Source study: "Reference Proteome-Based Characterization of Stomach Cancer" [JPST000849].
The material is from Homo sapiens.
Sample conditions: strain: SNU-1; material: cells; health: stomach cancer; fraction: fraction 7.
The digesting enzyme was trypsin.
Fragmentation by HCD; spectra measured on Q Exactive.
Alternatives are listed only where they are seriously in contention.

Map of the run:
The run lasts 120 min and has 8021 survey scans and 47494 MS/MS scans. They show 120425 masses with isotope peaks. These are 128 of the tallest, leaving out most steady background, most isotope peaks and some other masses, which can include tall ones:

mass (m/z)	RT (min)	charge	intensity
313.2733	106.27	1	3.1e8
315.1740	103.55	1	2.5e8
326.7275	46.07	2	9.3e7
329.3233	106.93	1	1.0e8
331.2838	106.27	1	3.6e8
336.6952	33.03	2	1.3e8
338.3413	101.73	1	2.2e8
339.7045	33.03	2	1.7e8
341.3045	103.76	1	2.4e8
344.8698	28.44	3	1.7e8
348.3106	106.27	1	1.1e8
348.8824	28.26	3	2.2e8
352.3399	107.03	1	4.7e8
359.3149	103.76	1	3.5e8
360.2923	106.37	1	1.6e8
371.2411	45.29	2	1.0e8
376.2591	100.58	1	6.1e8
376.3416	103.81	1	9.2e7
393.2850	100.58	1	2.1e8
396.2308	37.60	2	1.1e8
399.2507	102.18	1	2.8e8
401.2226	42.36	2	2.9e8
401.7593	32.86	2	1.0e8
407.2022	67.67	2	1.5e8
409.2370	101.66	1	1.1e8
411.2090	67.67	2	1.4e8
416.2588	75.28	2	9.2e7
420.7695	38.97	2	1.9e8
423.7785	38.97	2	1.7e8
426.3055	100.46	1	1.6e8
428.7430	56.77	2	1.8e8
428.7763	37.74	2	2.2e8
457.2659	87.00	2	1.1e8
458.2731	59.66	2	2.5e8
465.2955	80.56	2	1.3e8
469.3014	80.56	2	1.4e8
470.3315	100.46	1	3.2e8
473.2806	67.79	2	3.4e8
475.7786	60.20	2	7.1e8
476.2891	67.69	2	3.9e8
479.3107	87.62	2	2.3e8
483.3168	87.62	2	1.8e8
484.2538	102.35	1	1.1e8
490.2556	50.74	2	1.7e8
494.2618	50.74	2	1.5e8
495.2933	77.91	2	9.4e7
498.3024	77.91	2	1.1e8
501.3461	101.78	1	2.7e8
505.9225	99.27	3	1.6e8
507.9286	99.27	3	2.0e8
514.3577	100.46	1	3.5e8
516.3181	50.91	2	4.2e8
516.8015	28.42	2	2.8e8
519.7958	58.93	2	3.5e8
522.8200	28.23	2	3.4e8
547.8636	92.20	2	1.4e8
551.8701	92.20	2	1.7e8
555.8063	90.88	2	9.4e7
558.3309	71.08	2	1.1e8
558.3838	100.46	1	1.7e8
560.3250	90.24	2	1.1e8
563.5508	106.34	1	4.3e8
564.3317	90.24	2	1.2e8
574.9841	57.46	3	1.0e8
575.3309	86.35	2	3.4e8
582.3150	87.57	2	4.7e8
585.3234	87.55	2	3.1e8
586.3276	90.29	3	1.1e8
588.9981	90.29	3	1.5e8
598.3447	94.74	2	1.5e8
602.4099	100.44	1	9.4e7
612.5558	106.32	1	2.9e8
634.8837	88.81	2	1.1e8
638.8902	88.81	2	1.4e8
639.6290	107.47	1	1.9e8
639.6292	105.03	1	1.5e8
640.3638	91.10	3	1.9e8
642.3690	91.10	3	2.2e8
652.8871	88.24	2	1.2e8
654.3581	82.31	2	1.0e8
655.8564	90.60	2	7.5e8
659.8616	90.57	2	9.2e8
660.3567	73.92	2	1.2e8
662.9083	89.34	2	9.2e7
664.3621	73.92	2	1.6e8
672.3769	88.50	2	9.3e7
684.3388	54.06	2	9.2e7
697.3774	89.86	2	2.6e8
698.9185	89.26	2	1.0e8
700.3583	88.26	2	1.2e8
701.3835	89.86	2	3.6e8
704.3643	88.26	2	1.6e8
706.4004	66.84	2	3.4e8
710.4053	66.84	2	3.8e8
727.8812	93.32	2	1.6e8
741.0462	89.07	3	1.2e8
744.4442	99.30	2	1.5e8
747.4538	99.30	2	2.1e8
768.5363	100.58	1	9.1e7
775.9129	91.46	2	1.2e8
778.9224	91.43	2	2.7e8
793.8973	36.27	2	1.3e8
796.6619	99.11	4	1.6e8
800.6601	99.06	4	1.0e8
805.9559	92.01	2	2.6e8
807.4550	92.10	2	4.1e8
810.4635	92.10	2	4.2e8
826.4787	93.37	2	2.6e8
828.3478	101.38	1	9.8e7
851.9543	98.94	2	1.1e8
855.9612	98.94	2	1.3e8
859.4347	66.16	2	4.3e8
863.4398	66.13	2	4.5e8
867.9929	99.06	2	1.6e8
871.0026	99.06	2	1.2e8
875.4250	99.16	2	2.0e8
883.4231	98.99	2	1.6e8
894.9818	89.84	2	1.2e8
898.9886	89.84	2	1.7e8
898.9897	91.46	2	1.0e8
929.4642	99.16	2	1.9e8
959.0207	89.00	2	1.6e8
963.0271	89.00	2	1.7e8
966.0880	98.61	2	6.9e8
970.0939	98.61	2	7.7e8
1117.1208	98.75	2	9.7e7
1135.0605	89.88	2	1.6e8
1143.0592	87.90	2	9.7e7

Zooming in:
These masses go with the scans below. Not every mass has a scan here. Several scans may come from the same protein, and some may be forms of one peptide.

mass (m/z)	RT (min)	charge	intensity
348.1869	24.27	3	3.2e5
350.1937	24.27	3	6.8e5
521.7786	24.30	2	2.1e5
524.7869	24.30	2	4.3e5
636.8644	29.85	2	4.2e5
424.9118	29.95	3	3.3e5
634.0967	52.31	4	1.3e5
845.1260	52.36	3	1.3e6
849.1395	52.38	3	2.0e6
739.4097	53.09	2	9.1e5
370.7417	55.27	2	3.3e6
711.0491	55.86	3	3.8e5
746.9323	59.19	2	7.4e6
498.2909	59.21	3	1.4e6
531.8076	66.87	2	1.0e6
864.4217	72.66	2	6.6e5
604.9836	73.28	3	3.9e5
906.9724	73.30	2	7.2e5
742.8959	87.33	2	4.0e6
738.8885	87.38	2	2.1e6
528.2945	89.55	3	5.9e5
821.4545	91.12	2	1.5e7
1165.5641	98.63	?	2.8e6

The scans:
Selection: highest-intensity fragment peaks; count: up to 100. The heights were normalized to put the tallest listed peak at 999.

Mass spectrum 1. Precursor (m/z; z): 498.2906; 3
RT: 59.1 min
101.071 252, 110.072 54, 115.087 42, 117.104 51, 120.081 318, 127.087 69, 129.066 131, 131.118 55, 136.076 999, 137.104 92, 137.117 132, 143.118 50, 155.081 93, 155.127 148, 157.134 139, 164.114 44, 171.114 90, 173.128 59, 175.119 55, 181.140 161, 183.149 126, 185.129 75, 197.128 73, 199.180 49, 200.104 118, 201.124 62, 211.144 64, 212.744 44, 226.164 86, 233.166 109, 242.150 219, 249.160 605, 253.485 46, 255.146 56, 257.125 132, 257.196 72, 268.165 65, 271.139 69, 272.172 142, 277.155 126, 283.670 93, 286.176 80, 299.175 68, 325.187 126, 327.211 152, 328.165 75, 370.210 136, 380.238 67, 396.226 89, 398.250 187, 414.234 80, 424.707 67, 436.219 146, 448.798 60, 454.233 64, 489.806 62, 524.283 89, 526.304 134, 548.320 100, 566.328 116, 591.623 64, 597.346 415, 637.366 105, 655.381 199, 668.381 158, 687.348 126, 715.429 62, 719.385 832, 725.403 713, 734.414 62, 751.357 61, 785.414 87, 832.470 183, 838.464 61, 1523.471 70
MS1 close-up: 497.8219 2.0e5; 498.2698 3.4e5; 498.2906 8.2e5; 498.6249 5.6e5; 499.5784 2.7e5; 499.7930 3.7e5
Top hit: IQQLTALGAAQATAK[Label:13C(6)15N(2)] (firm, 99%)
Fragment assignments: imm(Q) = 101.071, y1-18 = 137.117, y1 = 155.127, int GAA = 200.104, y2 = 226.164, b2 = 242.150, y5-17^2+ = 255.146, int LTA-18 = 268.165, int AAQ = 271.139, int LTA = 286.176, y6^2+ = 299.175, y3 = 327.211, b3 = 370.210, y4-18 = 380.238, y4 = 398.250, int QLTA = 414.234, y5 = 526.304, b5-18 = 566.328, y6 = 597.346, b6-18 = 637.366, b6 = 655.381, y7 = 668.381, y8 = 725.403

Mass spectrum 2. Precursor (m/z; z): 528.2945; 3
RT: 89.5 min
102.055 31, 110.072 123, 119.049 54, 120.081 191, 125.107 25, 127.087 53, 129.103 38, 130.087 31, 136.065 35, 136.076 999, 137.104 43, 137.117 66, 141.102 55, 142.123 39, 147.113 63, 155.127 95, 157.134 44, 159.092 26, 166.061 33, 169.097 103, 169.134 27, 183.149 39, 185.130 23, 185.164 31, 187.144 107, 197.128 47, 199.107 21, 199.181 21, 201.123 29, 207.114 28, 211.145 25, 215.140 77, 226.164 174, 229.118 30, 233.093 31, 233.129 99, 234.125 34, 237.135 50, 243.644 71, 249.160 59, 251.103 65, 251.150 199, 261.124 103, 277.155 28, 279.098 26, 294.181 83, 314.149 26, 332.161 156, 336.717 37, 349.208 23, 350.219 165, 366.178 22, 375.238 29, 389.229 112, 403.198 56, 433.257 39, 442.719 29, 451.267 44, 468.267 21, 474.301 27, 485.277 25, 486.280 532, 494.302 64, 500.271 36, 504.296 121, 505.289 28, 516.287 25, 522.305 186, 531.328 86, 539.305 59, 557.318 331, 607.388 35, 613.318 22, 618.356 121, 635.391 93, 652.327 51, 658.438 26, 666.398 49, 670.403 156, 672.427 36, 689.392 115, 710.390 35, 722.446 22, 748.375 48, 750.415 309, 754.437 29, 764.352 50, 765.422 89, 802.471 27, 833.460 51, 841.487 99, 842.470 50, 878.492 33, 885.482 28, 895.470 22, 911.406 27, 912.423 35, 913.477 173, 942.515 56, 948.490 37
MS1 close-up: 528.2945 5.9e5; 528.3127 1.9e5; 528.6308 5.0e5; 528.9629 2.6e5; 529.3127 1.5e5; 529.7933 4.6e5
Top hit: LHVTALDYLAPYAK[Label:13C(6)15N(2)] (firm, 99%)
Fragment assignments: imm(H) = 110.072, imm(Y) = 136.076, y1-18 = 137.117, int AP-28 = 141.102, y1 = 155.127, int AL-28 = 157.134, int AP = 169.097, int AL = 185.130, int VT = 201.123, y2 = 226.164, int LD = 229.118, int PY-28 = 233.129, int HV = 237.135, y4^2+ = 243.644, int YL-28 = 249.160, int DY-28 = 251.103, b2 = 251.150, int PY = 261.124, int YL = 277.155, int DY = 279.098, int APY = 332.161, b3 = 350.219, y3 = 389.229, int APYA = 403.198, b4-18 = 433.257, b4 = 451.267, y4-18 = 468.267, y4 = 486.280, b5-18 = 504.296, b5 = 522.305, y5 = 557.318, b6 = 635.391, y6 = 670.403, b7 = 750.415, y7 = 833.460, a8 = 885.482, b8-18 = 895.470, b8 = 913.477, y8 = 948.490

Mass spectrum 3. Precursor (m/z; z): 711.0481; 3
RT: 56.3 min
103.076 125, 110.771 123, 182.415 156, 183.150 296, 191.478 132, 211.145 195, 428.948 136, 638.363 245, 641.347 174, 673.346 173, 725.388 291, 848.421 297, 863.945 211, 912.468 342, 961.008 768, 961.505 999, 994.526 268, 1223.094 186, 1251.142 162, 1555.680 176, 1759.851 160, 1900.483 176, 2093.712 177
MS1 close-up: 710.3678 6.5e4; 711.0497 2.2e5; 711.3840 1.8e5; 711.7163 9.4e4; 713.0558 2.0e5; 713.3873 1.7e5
Top hit: LPPPPGSPLGHSPTASPPPTAR (good, 90%)
Fragment assignments: a2 = 183.150, b2 = 211.145, y6 = 638.363, y7 = 725.388, y18^2+ = 863.945, y19^2+ = 912.468, y20^2+ = 961.008, y20^2+ isotope = 961.505, y10 = 994.526

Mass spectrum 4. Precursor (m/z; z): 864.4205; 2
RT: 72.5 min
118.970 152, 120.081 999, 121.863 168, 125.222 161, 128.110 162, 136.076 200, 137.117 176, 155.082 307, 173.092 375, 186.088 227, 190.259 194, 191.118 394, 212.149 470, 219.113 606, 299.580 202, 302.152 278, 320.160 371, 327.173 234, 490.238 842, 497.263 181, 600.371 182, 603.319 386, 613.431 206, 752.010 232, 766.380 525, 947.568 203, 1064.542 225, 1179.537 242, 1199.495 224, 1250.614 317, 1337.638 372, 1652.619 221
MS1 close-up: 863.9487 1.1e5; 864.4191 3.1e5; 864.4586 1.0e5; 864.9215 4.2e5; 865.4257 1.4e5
Top hit: FATASADGQIYIYDGK[Label:13C(6)15N(2)] (firm, 99%)
Fragment assignments: imm(F) = 120.081, imm(Y) = 136.076, y1-18 = 137.117, int AT-18 = 155.082, int AT = 173.092, int GQ = 186.088, a2 = 191.118, y2 = 212.149, b2 = 219.113, b3-18 = 302.152, b3 = 320.160, y3 = 327.173, y4 = 490.238, y5 = 603.319, y6 = 766.380, y9 = 1064.542, y11 = 1250.614, y12 = 1337.638

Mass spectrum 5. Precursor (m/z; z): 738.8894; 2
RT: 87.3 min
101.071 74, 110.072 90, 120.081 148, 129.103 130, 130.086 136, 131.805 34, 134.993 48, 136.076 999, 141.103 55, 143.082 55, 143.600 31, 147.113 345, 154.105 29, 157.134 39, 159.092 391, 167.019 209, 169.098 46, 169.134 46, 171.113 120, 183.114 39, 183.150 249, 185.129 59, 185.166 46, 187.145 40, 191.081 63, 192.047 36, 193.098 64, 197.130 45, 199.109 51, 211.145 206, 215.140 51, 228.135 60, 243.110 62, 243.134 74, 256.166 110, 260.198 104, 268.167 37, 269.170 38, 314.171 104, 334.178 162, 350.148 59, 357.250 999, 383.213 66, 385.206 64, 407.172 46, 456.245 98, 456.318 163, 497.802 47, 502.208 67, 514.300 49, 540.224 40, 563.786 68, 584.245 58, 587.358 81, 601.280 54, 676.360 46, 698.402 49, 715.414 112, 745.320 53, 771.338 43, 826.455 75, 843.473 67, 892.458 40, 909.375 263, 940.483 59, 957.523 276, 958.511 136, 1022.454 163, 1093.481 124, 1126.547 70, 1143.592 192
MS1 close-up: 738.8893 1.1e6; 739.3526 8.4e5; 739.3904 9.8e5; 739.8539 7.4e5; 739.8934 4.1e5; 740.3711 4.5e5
Top hit: LGYWNQQMVPIK (firm, 99%)
Fragment assignments: imm(Q) = 101.071, y1-18 = 129.103, y1-17 = 130.086, imm(Y) = 136.076, y1 = 147.113, imm(W) = 159.092, int VP-28 = 169.134, b2 = 171.113, int PI-28 = 183.150, int VP = 197.130, int PI = 211.145, int NQ = 243.110, y2 = 260.198, b3 = 334.178, int YW = 350.148, y3 = 357.250, int GYW = 407.172, y4 = 456.318, int NQQM = 502.208, y9-17^2+ = 563.786, y5 = 587.358, y6-17 = 698.402, y6 = 715.414, b6-17 = 745.320, y7-17 = 826.455, y7 = 843.473, y8-17 = 940.483, y8 = 957.523, y9 = 1143.592

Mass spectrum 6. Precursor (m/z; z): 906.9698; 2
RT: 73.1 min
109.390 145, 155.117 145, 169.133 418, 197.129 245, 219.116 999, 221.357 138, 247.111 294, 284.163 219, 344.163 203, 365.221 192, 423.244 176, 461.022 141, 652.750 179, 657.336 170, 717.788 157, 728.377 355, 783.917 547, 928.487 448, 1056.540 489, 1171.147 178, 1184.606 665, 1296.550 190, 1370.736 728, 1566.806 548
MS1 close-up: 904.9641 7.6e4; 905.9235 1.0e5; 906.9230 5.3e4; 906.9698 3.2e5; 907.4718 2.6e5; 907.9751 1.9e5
Top hit: M[Oxidation]VPVSVQQSLAAYNQR[Label:13C(6)] (firm, 99%)
Fragment assignments: int VP-28 = 169.133, int VP = 197.129, a2 = 219.116, b2 = 247.111, b3 = 344.163, y3 = 423.244, y5 = 657.336, y6 = 728.377, y14^2+ = 783.917, y8 = 928.487, y9 = 1056.540, y10 = 1184.606, y12 = 1370.736, y14 = 1566.806

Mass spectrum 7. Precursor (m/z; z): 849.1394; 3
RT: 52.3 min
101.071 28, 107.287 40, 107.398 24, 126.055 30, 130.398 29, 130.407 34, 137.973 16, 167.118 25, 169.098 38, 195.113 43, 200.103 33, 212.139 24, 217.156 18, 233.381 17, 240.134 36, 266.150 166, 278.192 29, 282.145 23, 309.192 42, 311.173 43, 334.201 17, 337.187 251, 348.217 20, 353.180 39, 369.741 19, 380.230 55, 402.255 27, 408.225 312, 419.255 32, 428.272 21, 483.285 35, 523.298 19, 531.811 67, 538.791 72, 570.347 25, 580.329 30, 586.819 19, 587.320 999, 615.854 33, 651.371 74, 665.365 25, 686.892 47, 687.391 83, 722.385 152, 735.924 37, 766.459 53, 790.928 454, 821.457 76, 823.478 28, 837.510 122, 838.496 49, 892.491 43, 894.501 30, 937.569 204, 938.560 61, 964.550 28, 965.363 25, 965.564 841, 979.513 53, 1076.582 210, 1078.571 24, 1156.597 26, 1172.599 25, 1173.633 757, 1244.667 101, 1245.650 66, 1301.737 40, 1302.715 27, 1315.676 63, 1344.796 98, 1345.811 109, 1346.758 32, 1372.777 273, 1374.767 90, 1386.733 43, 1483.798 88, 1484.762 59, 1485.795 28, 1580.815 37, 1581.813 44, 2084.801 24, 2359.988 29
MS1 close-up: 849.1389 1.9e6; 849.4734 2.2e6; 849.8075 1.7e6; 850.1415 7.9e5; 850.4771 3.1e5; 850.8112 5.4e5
Top hit: AAPR[Label:13C(6)]PAPVAQPPAAAPPSAVGSSAAAPR[Label:13C(6)] (firm, 99%)
Fragment assignments: imm(Q) = 101.071, int PP-28 = 167.118, int AP = 169.098, int PP = 195.113, int AQ = 200.103, a3 = 212.139, b3 = 240.134, int PAP = 266.150, y2 = 278.192, int PPS = 282.145, int PAAA = 311.173, b7^2+ = 334.201, int PPAA = 337.187, y8-17^2+ = 353.180, b4 = 402.255, int PPAAA = 408.225, b9^2+ = 419.255, int APR[Label:13C(6)]P = 428.272, b10^2+ = 483.285, b11-17^2+ = 523.298, b11^2+ = 531.811, y12^2+ = 538.791, b6 = 570.347, b12^2+ = 580.329, y13^2+ = 587.320, b13^2+ = 615.854, b14^2+ = 651.371, y7 = 665.365, b15^2+ = 686.892, y8 = 722.385, b8 = 766.459, y18^2+ = 790.928, y9 = 821.457, b9 = 837.510, y10 = 892.491, a10 = 937.569, b10 = 965.564, y11 = 979.513, y12 = 1076.582, y13-17 = 1156.597, y13 = 1173.633, y14 = 1244.667, b14 = 1301.737, b15 = 1372.777, y16 = 1386.733, y17 = 1483.798

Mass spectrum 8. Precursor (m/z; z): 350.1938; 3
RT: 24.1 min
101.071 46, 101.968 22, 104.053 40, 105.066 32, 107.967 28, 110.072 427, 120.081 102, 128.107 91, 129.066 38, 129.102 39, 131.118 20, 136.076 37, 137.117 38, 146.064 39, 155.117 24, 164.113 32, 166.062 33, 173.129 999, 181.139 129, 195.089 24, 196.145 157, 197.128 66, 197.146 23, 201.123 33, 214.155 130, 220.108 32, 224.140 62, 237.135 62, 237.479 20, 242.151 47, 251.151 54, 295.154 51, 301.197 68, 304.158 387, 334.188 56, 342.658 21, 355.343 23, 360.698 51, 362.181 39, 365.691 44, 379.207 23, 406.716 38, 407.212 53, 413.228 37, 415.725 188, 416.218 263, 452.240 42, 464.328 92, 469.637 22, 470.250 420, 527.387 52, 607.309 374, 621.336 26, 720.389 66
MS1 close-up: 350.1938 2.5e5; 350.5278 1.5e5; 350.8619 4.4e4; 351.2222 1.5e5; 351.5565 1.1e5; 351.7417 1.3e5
Top hit: SIQIHGTMR[Label:13C(6)] (firm, 99%)
Fragment assignments: imm(Q) = 101.071, imm(M) = 104.053, imm(H) = 110.072, y1-17 = 164.113, a2 = 173.129, y1 = 181.139, int HG = 195.089, b2 = 201.123, int IQ-28 = 214.155, int IQ = 242.151, int IH = 251.151, y2-17 = 295.154, y5^2+ = 304.158, y6^2+ = 360.698, int QIH = 379.207, y3 = 413.228, y7-18^2+ = 415.725, y7-17^2+ = 416.218, y4-18 = 452.240, y4 = 470.250, y5 = 607.309, y6 = 720.389

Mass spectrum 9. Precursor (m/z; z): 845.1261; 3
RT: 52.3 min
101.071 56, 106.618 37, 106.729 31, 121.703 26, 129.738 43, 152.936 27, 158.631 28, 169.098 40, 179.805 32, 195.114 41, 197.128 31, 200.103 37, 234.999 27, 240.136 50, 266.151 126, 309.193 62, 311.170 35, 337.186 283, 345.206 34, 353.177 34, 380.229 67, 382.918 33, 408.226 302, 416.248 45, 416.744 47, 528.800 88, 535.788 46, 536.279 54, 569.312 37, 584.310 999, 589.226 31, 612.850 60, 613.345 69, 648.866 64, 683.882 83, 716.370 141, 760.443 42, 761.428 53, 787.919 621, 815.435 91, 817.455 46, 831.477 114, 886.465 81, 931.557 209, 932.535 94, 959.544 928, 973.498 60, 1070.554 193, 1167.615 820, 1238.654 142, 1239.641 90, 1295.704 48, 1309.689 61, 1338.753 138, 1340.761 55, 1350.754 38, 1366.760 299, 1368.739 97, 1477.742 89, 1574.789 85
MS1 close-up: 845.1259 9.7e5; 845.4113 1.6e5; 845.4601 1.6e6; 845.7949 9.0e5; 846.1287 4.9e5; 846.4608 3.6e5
Top hit: AAPRPAPVAQPPAAAPPSAVGSSAAAPR (good, 90%)
Fragment assignments: imm(Q) = 101.071, int AP = 169.098, int PP = 195.114, int PV = 197.128, int AQ = 200.103, b3 = 240.136, int PAP = 266.151, int PAAA = 311.170, int PPAA = 337.186, y9^2+ = 408.226, b9^2+ = 416.248, b11^2+ = 528.800, y12^2+ = 535.788, y13^2+ = 584.310, b13^2+ = 612.850, b15^2+ = 683.882, y8 = 716.370, b8 = 760.443, y18^2+ = 787.919, y9 = 815.435, b9 = 831.477, y10 = 886.465, b10 = 959.544, y11 = 973.498, y12 = 1070.554, y13 = 1167.615, y14 = 1238.654, b14 = 1295.704, y15 = 1309.689, b15 = 1366.760

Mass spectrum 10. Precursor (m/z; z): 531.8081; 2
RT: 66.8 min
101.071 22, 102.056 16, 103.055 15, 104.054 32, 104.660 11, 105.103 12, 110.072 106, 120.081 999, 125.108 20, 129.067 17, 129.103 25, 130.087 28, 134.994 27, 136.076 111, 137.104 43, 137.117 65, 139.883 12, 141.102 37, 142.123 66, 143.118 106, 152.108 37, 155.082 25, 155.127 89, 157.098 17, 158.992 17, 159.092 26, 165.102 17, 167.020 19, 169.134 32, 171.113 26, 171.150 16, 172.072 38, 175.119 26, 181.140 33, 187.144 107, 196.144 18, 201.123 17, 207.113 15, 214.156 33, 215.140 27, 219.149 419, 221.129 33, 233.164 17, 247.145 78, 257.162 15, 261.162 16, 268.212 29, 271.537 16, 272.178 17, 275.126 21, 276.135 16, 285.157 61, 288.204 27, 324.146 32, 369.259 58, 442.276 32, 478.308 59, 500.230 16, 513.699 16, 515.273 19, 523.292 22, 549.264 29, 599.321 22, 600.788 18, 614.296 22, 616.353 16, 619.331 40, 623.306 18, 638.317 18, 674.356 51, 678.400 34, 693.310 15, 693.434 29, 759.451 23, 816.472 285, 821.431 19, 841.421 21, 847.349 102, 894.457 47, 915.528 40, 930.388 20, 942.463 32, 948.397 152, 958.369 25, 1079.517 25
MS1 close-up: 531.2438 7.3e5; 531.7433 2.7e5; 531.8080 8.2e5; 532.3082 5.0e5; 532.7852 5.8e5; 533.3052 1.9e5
Top hit: FVGNIYTLK[Label:13C(6)15N(2)] (firm, 99%)
Fragment assignments: imm(F) = 120.081, int VG-28 = 129.103, imm(Y) = 136.076, y1-18 = 137.117, y1 = 155.127, int VG = 157.098, int GN = 172.072, int TL-28 = 187.144, int TL = 215.140, a2 = 219.149, b2 = 247.145, y2 = 268.212, int GNI = 285.157, y3 = 369.259, precursor-17^2+ = 523.292, y6 = 759.451, y7 = 816.472

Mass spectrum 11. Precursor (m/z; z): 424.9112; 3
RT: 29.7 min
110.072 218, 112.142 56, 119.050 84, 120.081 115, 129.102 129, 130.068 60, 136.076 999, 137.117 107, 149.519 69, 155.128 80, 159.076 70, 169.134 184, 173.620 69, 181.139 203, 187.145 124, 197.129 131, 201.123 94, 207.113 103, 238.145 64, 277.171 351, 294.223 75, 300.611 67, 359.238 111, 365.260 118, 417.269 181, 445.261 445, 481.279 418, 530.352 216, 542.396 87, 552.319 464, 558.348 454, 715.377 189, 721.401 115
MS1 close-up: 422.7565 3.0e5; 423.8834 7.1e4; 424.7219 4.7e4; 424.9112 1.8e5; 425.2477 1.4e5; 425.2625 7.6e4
Top hit: R[Label:13C(6)]NPALYASNVR[Label:13C(6)] (firm, 99%)
Fragment assignments: imm(Y) = 136.076, int AS = 159.076, y1 = 181.139, b2 = 277.171, a4 = 417.269, b4 = 445.261, y4 = 481.279, a5 = 530.352, y5 = 552.319, b5 = 558.348, y6 = 715.377, b6 = 721.401

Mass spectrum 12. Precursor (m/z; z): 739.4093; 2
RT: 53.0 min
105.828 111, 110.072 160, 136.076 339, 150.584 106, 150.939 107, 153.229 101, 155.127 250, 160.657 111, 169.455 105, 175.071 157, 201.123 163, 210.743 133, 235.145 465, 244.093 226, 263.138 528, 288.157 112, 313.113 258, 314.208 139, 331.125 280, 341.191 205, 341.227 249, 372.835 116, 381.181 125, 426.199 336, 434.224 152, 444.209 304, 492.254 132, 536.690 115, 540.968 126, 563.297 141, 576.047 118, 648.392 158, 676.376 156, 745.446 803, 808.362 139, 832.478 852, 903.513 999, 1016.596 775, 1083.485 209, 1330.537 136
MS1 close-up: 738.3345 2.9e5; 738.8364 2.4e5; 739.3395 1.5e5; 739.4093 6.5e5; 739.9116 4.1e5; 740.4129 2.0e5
Top hit: SSSSLLASPGHISVK[Label:13C(6)15N(2)] (firm, 99%)
Fragment assignments: imm(H) = 110.072, y1 = 155.127, b2 = 175.071, int SL = 201.123, b3-18 = 244.093, int SSL = 288.157, int SLL = 314.208, b4-18 = 331.125, y3 = 341.227, b5-18 = 444.209, int PGHIS = 492.254, y6 = 648.392, y7 = 745.446, y8 = 832.478, y9 = 903.513, y10 = 1016.596

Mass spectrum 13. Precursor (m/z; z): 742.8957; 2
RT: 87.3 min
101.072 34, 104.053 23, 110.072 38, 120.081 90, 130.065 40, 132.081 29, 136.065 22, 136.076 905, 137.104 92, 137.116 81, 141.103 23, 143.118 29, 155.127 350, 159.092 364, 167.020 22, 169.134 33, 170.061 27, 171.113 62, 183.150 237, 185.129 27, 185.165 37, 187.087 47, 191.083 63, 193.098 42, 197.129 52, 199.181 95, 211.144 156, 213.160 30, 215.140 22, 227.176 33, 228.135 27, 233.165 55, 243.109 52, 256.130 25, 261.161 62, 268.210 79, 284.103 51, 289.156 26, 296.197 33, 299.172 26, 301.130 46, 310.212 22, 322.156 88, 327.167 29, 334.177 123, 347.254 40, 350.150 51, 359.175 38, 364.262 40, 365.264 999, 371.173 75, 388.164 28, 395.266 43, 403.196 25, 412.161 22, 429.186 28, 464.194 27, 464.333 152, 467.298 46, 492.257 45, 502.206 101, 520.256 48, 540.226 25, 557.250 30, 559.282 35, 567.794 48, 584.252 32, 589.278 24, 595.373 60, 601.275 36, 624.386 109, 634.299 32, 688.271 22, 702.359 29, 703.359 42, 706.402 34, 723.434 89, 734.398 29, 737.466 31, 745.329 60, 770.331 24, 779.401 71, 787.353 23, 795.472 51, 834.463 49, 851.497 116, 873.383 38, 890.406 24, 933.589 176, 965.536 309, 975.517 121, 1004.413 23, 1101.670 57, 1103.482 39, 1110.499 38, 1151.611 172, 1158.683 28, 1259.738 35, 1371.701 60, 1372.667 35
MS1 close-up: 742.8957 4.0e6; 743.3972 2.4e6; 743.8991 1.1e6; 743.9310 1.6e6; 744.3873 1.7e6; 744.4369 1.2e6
Relative to scan 5, the neutral mass is about 8.01 Da heavier. The peaks in common include that scan's b2 and b3. Moved by the same mass: scan 5's y1 to 155.127, y2 to 268.210, y3 to 365.264, y4 to 464.333, y5 to 595.373.
Top hit: LGYWNQQMVPIK[Label:13C(6)15N(2)] (firm, 99%)
Fragment assignments: imm(Q) = 101.072, imm(M) = 104.053, imm(Y) = 136.076, y1-18 = 137.116, a2 = 143.118, y1 = 155.127, imm(W) = 159.092, int VP-28 = 169.134, b2 = 171.113, int PI-28 = 183.150, int VP = 197.129, int PI = 211.144, int NQ = 243.109, y2 = 268.210, int WN = 301.130, int VPI = 310.212, int YW-28 = 322.156, b3 = 334.177, y3-18 = 347.254, int YW = 350.150, int QMV = 359.175, y3 = 365.264, int QQM = 388.164, int WNQ = 429.186, int YWN = 464.194, y4 = 464.333, a4 = 492.257, int NQQM = 502.206, b4 = 520.256, int WNQQ = 557.250, y9-17^2+ = 567.794, y5 = 595.373, b5 = 634.299, y6-17 = 706.402, y6 = 723.434, b6-17 = 745.329, y7-17 = 834.463, y7 = 851.497, b7-17 = 873.383, y8 = 965.536, y9 = 1151.611, y11 = 1371.701

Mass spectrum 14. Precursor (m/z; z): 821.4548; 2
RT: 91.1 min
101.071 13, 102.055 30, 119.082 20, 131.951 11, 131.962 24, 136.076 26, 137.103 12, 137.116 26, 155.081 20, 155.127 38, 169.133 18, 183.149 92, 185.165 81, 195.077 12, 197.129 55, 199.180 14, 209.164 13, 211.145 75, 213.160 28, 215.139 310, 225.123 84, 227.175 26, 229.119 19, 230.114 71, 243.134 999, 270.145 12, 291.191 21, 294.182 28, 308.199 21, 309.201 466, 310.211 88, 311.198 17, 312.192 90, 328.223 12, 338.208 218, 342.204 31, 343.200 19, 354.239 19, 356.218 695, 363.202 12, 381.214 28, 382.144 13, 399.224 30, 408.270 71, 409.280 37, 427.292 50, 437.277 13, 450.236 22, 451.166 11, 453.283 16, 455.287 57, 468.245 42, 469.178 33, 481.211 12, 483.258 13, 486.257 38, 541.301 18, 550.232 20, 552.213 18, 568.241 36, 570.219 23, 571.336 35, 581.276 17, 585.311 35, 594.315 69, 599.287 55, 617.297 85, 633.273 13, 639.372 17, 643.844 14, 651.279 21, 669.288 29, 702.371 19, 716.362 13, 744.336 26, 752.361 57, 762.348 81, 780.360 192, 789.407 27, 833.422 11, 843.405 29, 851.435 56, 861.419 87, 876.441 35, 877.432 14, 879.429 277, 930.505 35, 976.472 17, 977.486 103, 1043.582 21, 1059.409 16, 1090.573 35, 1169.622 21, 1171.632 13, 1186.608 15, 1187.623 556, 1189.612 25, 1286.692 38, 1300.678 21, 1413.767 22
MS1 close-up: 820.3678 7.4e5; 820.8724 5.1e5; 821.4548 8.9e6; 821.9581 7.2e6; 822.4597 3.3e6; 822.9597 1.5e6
Top hit: ELLVPLTSSMYVPGK[Label:13C(6)15N(2)] (firm, 99%)
Fragment assignments: a1 = 102.055, imm(Y) = 136.076, y1-18 = 137.116, int PG = 155.081, y1 = 155.127, int VP-28 = 169.133, int PL-28 = 183.149, int LV-28 = 185.165, int VP = 197.129, int LL-28 = 199.180, int PL = 211.145, int LV = 213.160, a2 = 215.139, b2-18 = 225.123, int LL = 227.175, b2 = 243.134, y3-18 = 291.191, int PLT-18 = 294.182, y3 = 309.201, int LVP = 310.211, int PLT = 312.192, a3 = 328.223, b3-18 = 338.208, b3 = 356.218, int SMY = 382.144, int PLTS = 399.224, y4 = 408.270, a4 = 427.292, b4-18 = 437.277, b4 = 455.287, int SSMY = 469.178, int SMYV = 481.211, int PLTSS = 486.257, y5 = 571.336, y11-18^2+ = 585.311, y11^2+ = 594.315, int PLTSSM = 617.297, y12^2+ = 643.844, y6 = 702.371, y7 = 789.407, y8 = 876.441, y9 = 977.486, y10 = 1090.573, y11-18 = 1169.622, y11 = 1187.623, y12 = 1286.692

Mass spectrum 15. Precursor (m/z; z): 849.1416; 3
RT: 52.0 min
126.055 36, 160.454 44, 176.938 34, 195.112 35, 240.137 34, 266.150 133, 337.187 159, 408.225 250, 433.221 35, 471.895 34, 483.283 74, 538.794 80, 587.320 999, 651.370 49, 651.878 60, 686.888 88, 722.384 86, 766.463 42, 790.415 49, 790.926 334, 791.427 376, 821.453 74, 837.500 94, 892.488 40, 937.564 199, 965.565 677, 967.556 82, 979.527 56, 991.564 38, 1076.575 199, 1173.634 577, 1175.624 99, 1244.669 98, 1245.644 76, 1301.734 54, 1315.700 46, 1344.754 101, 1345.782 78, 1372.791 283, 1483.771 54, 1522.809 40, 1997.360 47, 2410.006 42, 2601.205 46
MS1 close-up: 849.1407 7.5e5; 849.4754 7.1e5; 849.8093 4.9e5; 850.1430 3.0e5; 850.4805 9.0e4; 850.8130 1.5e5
Same precursor as scan 7 and at about the same time. Shared peaks include that scan's y11, y12, y12^2+, y13, y13^2+, y14, y17 and y18^2+.
Top hit: AAPR[Label:13C(6)]PAPVAQPPAAAPPSAVGSSAAAPR[Label:13C(6)] (good, 90%)
Fragment assignments: int PP = 195.112, b3 = 240.137, int PAP = 266.150, int PPAA = 337.187, int PPAAA = 408.225, b10^2+ = 483.283, y12^2+ = 538.794, y13^2+ = 587.320, b14^2+ = 651.370, b15^2+ = 686.888, y8 = 722.384, b8 = 766.463, y18^2+ = 790.926, y18^2+ isotope = 791.427, y9 = 821.453, b9 = 837.500, y10 = 892.488, a10 = 937.564, b10 = 965.565, y11 = 979.527, y12 = 1076.575, y13 = 1173.634, y14 = 1244.669, b14 = 1301.734, y15 = 1315.700, b15 = 1372.791, y17 = 1483.771

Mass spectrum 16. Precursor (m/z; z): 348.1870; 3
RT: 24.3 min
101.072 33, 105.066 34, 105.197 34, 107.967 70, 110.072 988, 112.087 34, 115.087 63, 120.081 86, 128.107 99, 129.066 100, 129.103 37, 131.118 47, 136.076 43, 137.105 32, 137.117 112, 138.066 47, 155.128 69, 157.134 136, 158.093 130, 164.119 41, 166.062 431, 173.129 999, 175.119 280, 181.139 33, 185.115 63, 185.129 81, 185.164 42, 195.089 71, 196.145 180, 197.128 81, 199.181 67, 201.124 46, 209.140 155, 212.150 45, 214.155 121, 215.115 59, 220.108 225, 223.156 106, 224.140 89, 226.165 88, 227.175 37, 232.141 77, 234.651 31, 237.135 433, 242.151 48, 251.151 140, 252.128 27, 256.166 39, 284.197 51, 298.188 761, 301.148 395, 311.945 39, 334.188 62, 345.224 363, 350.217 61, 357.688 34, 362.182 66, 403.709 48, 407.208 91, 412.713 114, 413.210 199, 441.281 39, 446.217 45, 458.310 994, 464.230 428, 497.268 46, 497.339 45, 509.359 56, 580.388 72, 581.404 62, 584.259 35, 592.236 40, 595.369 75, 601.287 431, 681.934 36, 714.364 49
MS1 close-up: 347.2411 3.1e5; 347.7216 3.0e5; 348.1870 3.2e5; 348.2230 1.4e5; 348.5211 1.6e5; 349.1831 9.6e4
Against scan 8, this peptide measures about 6.02 Da lighter. Shared peaks include that scan's b2. Moved by the same mass, divided by the ion's charge: scan 8's y1 to 175.119, y3 to 407.208, y4 to 464.230, y5 to 601.287, y5^2+ to 301.148.
Top hit: SIQIHGTMR (firm, 99%)
Fragment assignments: imm(Q) = 101.072, imm(H) = 110.072, imm(R-17) = 112.087, y1-17 = 158.093, a2 = 173.129, y1 = 175.119, b2 = 201.124, y5^2+ = 301.148, y6^2+ = 357.688, y3 = 407.208, y7-18^2+ = 412.713, y7-17^2+ = 413.210, y4-18 = 446.217, y4 = 464.230, y5-17 = 584.259, y5 = 601.287, y6 = 714.364

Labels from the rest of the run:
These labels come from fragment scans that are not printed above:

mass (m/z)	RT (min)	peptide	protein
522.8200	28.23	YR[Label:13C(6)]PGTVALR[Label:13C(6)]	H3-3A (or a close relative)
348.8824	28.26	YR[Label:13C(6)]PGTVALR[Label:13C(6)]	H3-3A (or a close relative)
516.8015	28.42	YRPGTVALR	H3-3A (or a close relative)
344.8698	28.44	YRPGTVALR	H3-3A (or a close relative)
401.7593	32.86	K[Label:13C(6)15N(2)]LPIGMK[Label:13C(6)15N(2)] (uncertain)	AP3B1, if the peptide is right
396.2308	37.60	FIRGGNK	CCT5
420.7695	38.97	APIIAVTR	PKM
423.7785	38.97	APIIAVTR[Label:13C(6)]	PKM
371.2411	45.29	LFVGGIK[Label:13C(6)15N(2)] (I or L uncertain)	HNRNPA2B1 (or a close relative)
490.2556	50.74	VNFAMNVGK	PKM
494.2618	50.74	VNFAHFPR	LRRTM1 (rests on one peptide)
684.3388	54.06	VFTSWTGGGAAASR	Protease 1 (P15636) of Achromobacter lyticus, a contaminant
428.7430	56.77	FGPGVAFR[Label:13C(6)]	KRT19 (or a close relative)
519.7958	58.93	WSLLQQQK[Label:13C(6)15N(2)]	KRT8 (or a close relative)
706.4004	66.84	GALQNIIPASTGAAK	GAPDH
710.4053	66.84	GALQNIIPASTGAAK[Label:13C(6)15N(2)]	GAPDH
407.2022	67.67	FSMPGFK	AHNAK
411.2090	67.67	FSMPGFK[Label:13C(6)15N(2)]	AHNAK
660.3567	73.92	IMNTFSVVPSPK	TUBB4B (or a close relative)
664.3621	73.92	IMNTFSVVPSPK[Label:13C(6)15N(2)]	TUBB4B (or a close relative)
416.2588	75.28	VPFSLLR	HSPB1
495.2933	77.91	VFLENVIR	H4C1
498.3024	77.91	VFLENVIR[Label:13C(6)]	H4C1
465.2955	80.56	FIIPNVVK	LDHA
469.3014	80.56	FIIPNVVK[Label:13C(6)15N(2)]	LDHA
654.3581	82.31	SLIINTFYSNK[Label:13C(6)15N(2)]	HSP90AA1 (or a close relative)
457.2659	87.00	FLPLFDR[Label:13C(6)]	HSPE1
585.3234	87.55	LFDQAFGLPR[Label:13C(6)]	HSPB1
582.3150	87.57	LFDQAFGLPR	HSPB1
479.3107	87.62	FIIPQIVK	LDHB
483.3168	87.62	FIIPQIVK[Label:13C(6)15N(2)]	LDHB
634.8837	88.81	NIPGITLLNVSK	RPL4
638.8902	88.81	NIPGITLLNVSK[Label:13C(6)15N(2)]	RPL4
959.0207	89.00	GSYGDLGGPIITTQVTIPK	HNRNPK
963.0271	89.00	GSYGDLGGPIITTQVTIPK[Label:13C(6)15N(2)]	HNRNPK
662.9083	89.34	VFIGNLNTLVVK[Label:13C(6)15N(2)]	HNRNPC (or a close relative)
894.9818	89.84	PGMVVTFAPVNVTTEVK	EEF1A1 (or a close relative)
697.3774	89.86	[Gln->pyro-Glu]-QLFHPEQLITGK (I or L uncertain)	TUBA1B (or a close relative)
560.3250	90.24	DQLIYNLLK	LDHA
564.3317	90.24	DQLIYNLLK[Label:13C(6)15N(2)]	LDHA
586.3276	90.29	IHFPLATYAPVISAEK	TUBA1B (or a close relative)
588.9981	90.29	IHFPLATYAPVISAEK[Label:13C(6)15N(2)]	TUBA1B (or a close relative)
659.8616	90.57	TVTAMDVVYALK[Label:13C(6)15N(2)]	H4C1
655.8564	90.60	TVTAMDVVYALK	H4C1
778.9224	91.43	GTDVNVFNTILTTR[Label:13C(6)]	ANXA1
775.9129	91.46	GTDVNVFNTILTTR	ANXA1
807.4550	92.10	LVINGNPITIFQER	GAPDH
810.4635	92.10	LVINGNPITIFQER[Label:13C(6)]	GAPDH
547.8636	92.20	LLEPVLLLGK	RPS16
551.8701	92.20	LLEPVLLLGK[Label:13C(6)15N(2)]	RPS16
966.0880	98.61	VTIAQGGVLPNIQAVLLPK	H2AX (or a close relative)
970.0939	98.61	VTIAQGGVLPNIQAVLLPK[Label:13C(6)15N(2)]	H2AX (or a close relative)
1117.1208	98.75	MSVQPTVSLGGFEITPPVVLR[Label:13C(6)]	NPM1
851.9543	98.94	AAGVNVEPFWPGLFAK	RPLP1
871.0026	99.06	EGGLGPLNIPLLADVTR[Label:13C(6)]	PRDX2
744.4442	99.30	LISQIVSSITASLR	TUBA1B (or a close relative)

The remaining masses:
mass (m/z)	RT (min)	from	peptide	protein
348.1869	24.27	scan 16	SIQIHGTMR	ESYT2
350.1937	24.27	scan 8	SIQIHGTMR[Label:13C(6)]	ESYT2
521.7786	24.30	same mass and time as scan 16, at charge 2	SIQIHGTMR	ESYT2
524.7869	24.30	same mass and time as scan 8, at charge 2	SIQIHGTMR[Label:13C(6)]	ESYT2
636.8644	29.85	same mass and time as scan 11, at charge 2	R[Label:13C(6)]NPALYASNVR[Label:13C(6)]	LPCAT1
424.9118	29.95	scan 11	R[Label:13C(6)]NPALYASNVR[Label:13C(6)]	LPCAT1
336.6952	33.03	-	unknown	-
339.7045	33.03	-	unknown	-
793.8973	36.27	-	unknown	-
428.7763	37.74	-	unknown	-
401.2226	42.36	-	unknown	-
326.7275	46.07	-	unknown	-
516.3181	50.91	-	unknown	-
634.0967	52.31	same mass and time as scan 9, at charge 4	AAPRPAPVAQPPAAAPPSAVGSSAAAPR	CHCHD2 (or a close relative)
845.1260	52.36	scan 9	AAPRPAPVAQPPAAAPPSAVGSSAAAPR	CHCHD2 (or a close relative)
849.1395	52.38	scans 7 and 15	AAPR[Label:13C(6)]PAPVAQPPAAAPPSAVGSSAAAPR[Label:13C(6)]	CHCHD2 (or a close relative)
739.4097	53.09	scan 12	SSSSLLASPGHISVK[Label:13C(6)15N(2)]	ESYT2
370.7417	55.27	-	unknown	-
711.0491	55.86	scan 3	LPPPPGSPLGHSPTASPPPTAR	WIZ
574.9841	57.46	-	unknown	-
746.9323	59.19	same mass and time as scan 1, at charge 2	IQQLTALGAAQATAK[Label:13C(6)15N(2)]	PFDN5
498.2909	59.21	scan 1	IQQLTALGAAQATAK[Label:13C(6)15N(2)]	PFDN5
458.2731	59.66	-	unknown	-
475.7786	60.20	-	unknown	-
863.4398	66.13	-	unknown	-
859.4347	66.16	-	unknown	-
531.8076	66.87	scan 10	FVGNIYTLK[Label:13C(6)15N(2)]	WIZ
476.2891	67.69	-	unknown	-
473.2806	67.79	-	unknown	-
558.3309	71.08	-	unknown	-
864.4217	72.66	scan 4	FATASADGQIYIYDGK[Label:13C(6)15N(2)]	WDR1
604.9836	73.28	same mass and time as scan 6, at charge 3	M[Oxidation]VPVSVQQSLAAYNQR[Label:13C(6)]	PDCD6IP
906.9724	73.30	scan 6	M[Oxidation]VPVSVQQSLAAYNQR[Label:13C(6)]	PDCD6IP
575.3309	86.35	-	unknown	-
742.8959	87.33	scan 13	LGYWNQQMVPIK[Label:13C(6)15N(2)]	SUPT5H
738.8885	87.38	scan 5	LGYWNQQMVPIK	SUPT5H
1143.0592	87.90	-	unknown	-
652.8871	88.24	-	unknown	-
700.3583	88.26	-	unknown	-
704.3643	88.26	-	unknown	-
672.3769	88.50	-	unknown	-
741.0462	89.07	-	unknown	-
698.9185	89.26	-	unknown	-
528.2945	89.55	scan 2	LHVTALDYLAPYAK[Label:13C(6)15N(2)]	NIP7
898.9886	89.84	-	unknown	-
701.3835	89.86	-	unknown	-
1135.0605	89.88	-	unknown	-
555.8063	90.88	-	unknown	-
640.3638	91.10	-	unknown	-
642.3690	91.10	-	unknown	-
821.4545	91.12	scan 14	ELLVPLTSSMYVPGK[Label:13C(6)15N(2)]	PFDN5
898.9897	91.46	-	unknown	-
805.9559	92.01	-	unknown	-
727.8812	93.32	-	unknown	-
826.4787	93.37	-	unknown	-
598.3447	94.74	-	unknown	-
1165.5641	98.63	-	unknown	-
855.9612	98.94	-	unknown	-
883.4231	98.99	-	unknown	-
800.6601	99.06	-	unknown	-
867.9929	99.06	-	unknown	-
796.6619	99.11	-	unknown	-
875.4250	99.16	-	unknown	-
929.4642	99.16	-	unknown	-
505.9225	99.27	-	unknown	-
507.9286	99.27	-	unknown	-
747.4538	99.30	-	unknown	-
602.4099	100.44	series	probably a PEG-type polymer or detergent, in a series 44.026 Da apart in neutral mass	-
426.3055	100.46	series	probably a PEG-type polymer or detergent, in a series 44.026 Da apart in neutral mass	-
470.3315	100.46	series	probably a PEG-type polymer or detergent, in a series 44.026 Da apart in neutral mass	-
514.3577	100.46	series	probably a PEG-type polymer or detergent, in a series 44.026 Da apart in neutral mass	-
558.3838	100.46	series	probably a PEG-type polymer or detergent, in a series 44.026 Da apart in neutral mass	-
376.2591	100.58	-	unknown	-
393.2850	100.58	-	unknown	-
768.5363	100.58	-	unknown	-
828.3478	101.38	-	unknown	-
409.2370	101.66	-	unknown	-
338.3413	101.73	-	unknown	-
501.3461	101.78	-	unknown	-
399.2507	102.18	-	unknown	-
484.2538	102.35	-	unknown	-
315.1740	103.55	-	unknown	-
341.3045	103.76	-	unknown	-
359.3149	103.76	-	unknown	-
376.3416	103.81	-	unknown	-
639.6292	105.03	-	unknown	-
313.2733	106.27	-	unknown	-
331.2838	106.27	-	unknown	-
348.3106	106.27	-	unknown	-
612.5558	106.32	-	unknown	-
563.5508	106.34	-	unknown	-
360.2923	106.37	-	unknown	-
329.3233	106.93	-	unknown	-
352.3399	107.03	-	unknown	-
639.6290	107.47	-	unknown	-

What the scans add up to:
- Scans 1 and 14: 2 peptides of Prefoldin subunit 5 (PFDN5, Q99471). These scans cover residues 61-75 and 139-153 of its 154 residues.
- Scans 3 and 10: 2 peptides of Protein Wiz (WIZ, O95785). These scans cover residues 1140-1161 and 1589-1597 of its 1651 residues.
- Scans 8, 12 and 16: 2 peptides of Extended synaptotagmin-2 (ESYT2, A0FGR8). These scans cover residues 293-301 and 736-750 of its 921 residues.